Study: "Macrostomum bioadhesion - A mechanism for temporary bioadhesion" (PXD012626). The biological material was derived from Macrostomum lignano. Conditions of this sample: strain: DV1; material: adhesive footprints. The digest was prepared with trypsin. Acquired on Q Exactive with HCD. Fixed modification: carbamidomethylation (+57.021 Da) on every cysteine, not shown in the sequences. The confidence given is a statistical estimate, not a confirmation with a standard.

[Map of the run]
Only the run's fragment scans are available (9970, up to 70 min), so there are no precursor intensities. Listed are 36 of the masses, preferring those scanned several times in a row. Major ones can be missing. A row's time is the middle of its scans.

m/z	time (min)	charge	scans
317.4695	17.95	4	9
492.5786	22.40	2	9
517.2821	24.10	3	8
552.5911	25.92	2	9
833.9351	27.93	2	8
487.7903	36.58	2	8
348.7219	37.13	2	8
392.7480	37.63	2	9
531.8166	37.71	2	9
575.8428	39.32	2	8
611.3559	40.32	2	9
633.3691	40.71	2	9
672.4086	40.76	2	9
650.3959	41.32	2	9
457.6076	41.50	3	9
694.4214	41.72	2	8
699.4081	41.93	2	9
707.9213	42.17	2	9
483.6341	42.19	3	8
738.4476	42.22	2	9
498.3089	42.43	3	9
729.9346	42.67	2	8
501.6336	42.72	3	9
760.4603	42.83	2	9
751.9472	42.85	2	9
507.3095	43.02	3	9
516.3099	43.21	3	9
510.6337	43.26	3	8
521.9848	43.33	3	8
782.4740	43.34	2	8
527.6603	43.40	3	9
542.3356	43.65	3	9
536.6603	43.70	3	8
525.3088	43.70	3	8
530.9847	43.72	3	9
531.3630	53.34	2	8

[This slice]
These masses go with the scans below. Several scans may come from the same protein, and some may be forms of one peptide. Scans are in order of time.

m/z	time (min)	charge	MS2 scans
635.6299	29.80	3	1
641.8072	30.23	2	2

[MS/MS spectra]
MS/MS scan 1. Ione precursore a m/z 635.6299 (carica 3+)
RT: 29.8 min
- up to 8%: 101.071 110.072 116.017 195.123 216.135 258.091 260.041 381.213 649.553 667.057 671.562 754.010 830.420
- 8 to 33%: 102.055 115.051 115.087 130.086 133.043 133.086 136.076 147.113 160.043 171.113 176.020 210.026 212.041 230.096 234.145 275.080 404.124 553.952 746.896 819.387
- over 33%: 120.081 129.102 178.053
Suggested sequence: no reliable match

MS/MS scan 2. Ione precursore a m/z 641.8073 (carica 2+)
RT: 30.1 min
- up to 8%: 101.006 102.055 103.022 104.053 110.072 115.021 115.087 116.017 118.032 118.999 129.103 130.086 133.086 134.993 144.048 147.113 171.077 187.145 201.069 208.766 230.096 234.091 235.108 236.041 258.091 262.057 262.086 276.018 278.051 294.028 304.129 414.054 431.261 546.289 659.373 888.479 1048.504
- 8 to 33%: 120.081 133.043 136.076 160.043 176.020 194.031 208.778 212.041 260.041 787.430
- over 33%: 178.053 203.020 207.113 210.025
Suggested sequence: SFCTGAIDGNLK
Estimated probability: 0.99
Runners-up: none found
From: Kringle domain-containing protein (BOX15_Mlig034341g3, A0A267GBU5)
Peak identities:
120.08 F immonium
129.10 y1-H2O
130.09 y1-NH3
133.04 C(cam) immonium
147.11 y1
207.11 a2
235.11 b2
431.26 y4
546.29 y5
659.37 y6
787.43 y8
888.48 y9
1048.50 y10

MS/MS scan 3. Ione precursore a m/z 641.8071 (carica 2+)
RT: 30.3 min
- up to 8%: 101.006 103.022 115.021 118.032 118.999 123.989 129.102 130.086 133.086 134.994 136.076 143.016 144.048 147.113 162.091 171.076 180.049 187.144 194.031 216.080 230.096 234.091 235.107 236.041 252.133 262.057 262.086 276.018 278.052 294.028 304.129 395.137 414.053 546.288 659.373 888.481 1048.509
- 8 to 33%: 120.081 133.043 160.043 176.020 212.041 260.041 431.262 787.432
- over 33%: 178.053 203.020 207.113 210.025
The same precursor as scan 2 and at about the same time. The peaks in common include that scan's b2, y1, y4, y5, y6, y8, y9 and y10.
Suggested sequence: SFCTGAIDGNLK
Estimated probability: 0.99
Runners-up: none found
From: Kringle domain-containing protein (BOX15_Mlig034341g3, A0A267GBU5)
Peak identities:
120.08 F immonium
129.10 y1-H2O
130.09 y1-NH3
133.04 C(cam) immonium
147.11 y1
207.11 a2
235.11 b2
395.14 b3
431.26 y4
546.29 y5
659.37 y6
787.43 y8
888.48 y9
1048.51 y10

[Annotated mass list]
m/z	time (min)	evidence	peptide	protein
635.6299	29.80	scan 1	no label	-
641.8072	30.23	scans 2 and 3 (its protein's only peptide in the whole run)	SFCTGAIDGNLK	Kringle domain-containing protein (A0A267GBU5) (rests on one peptide)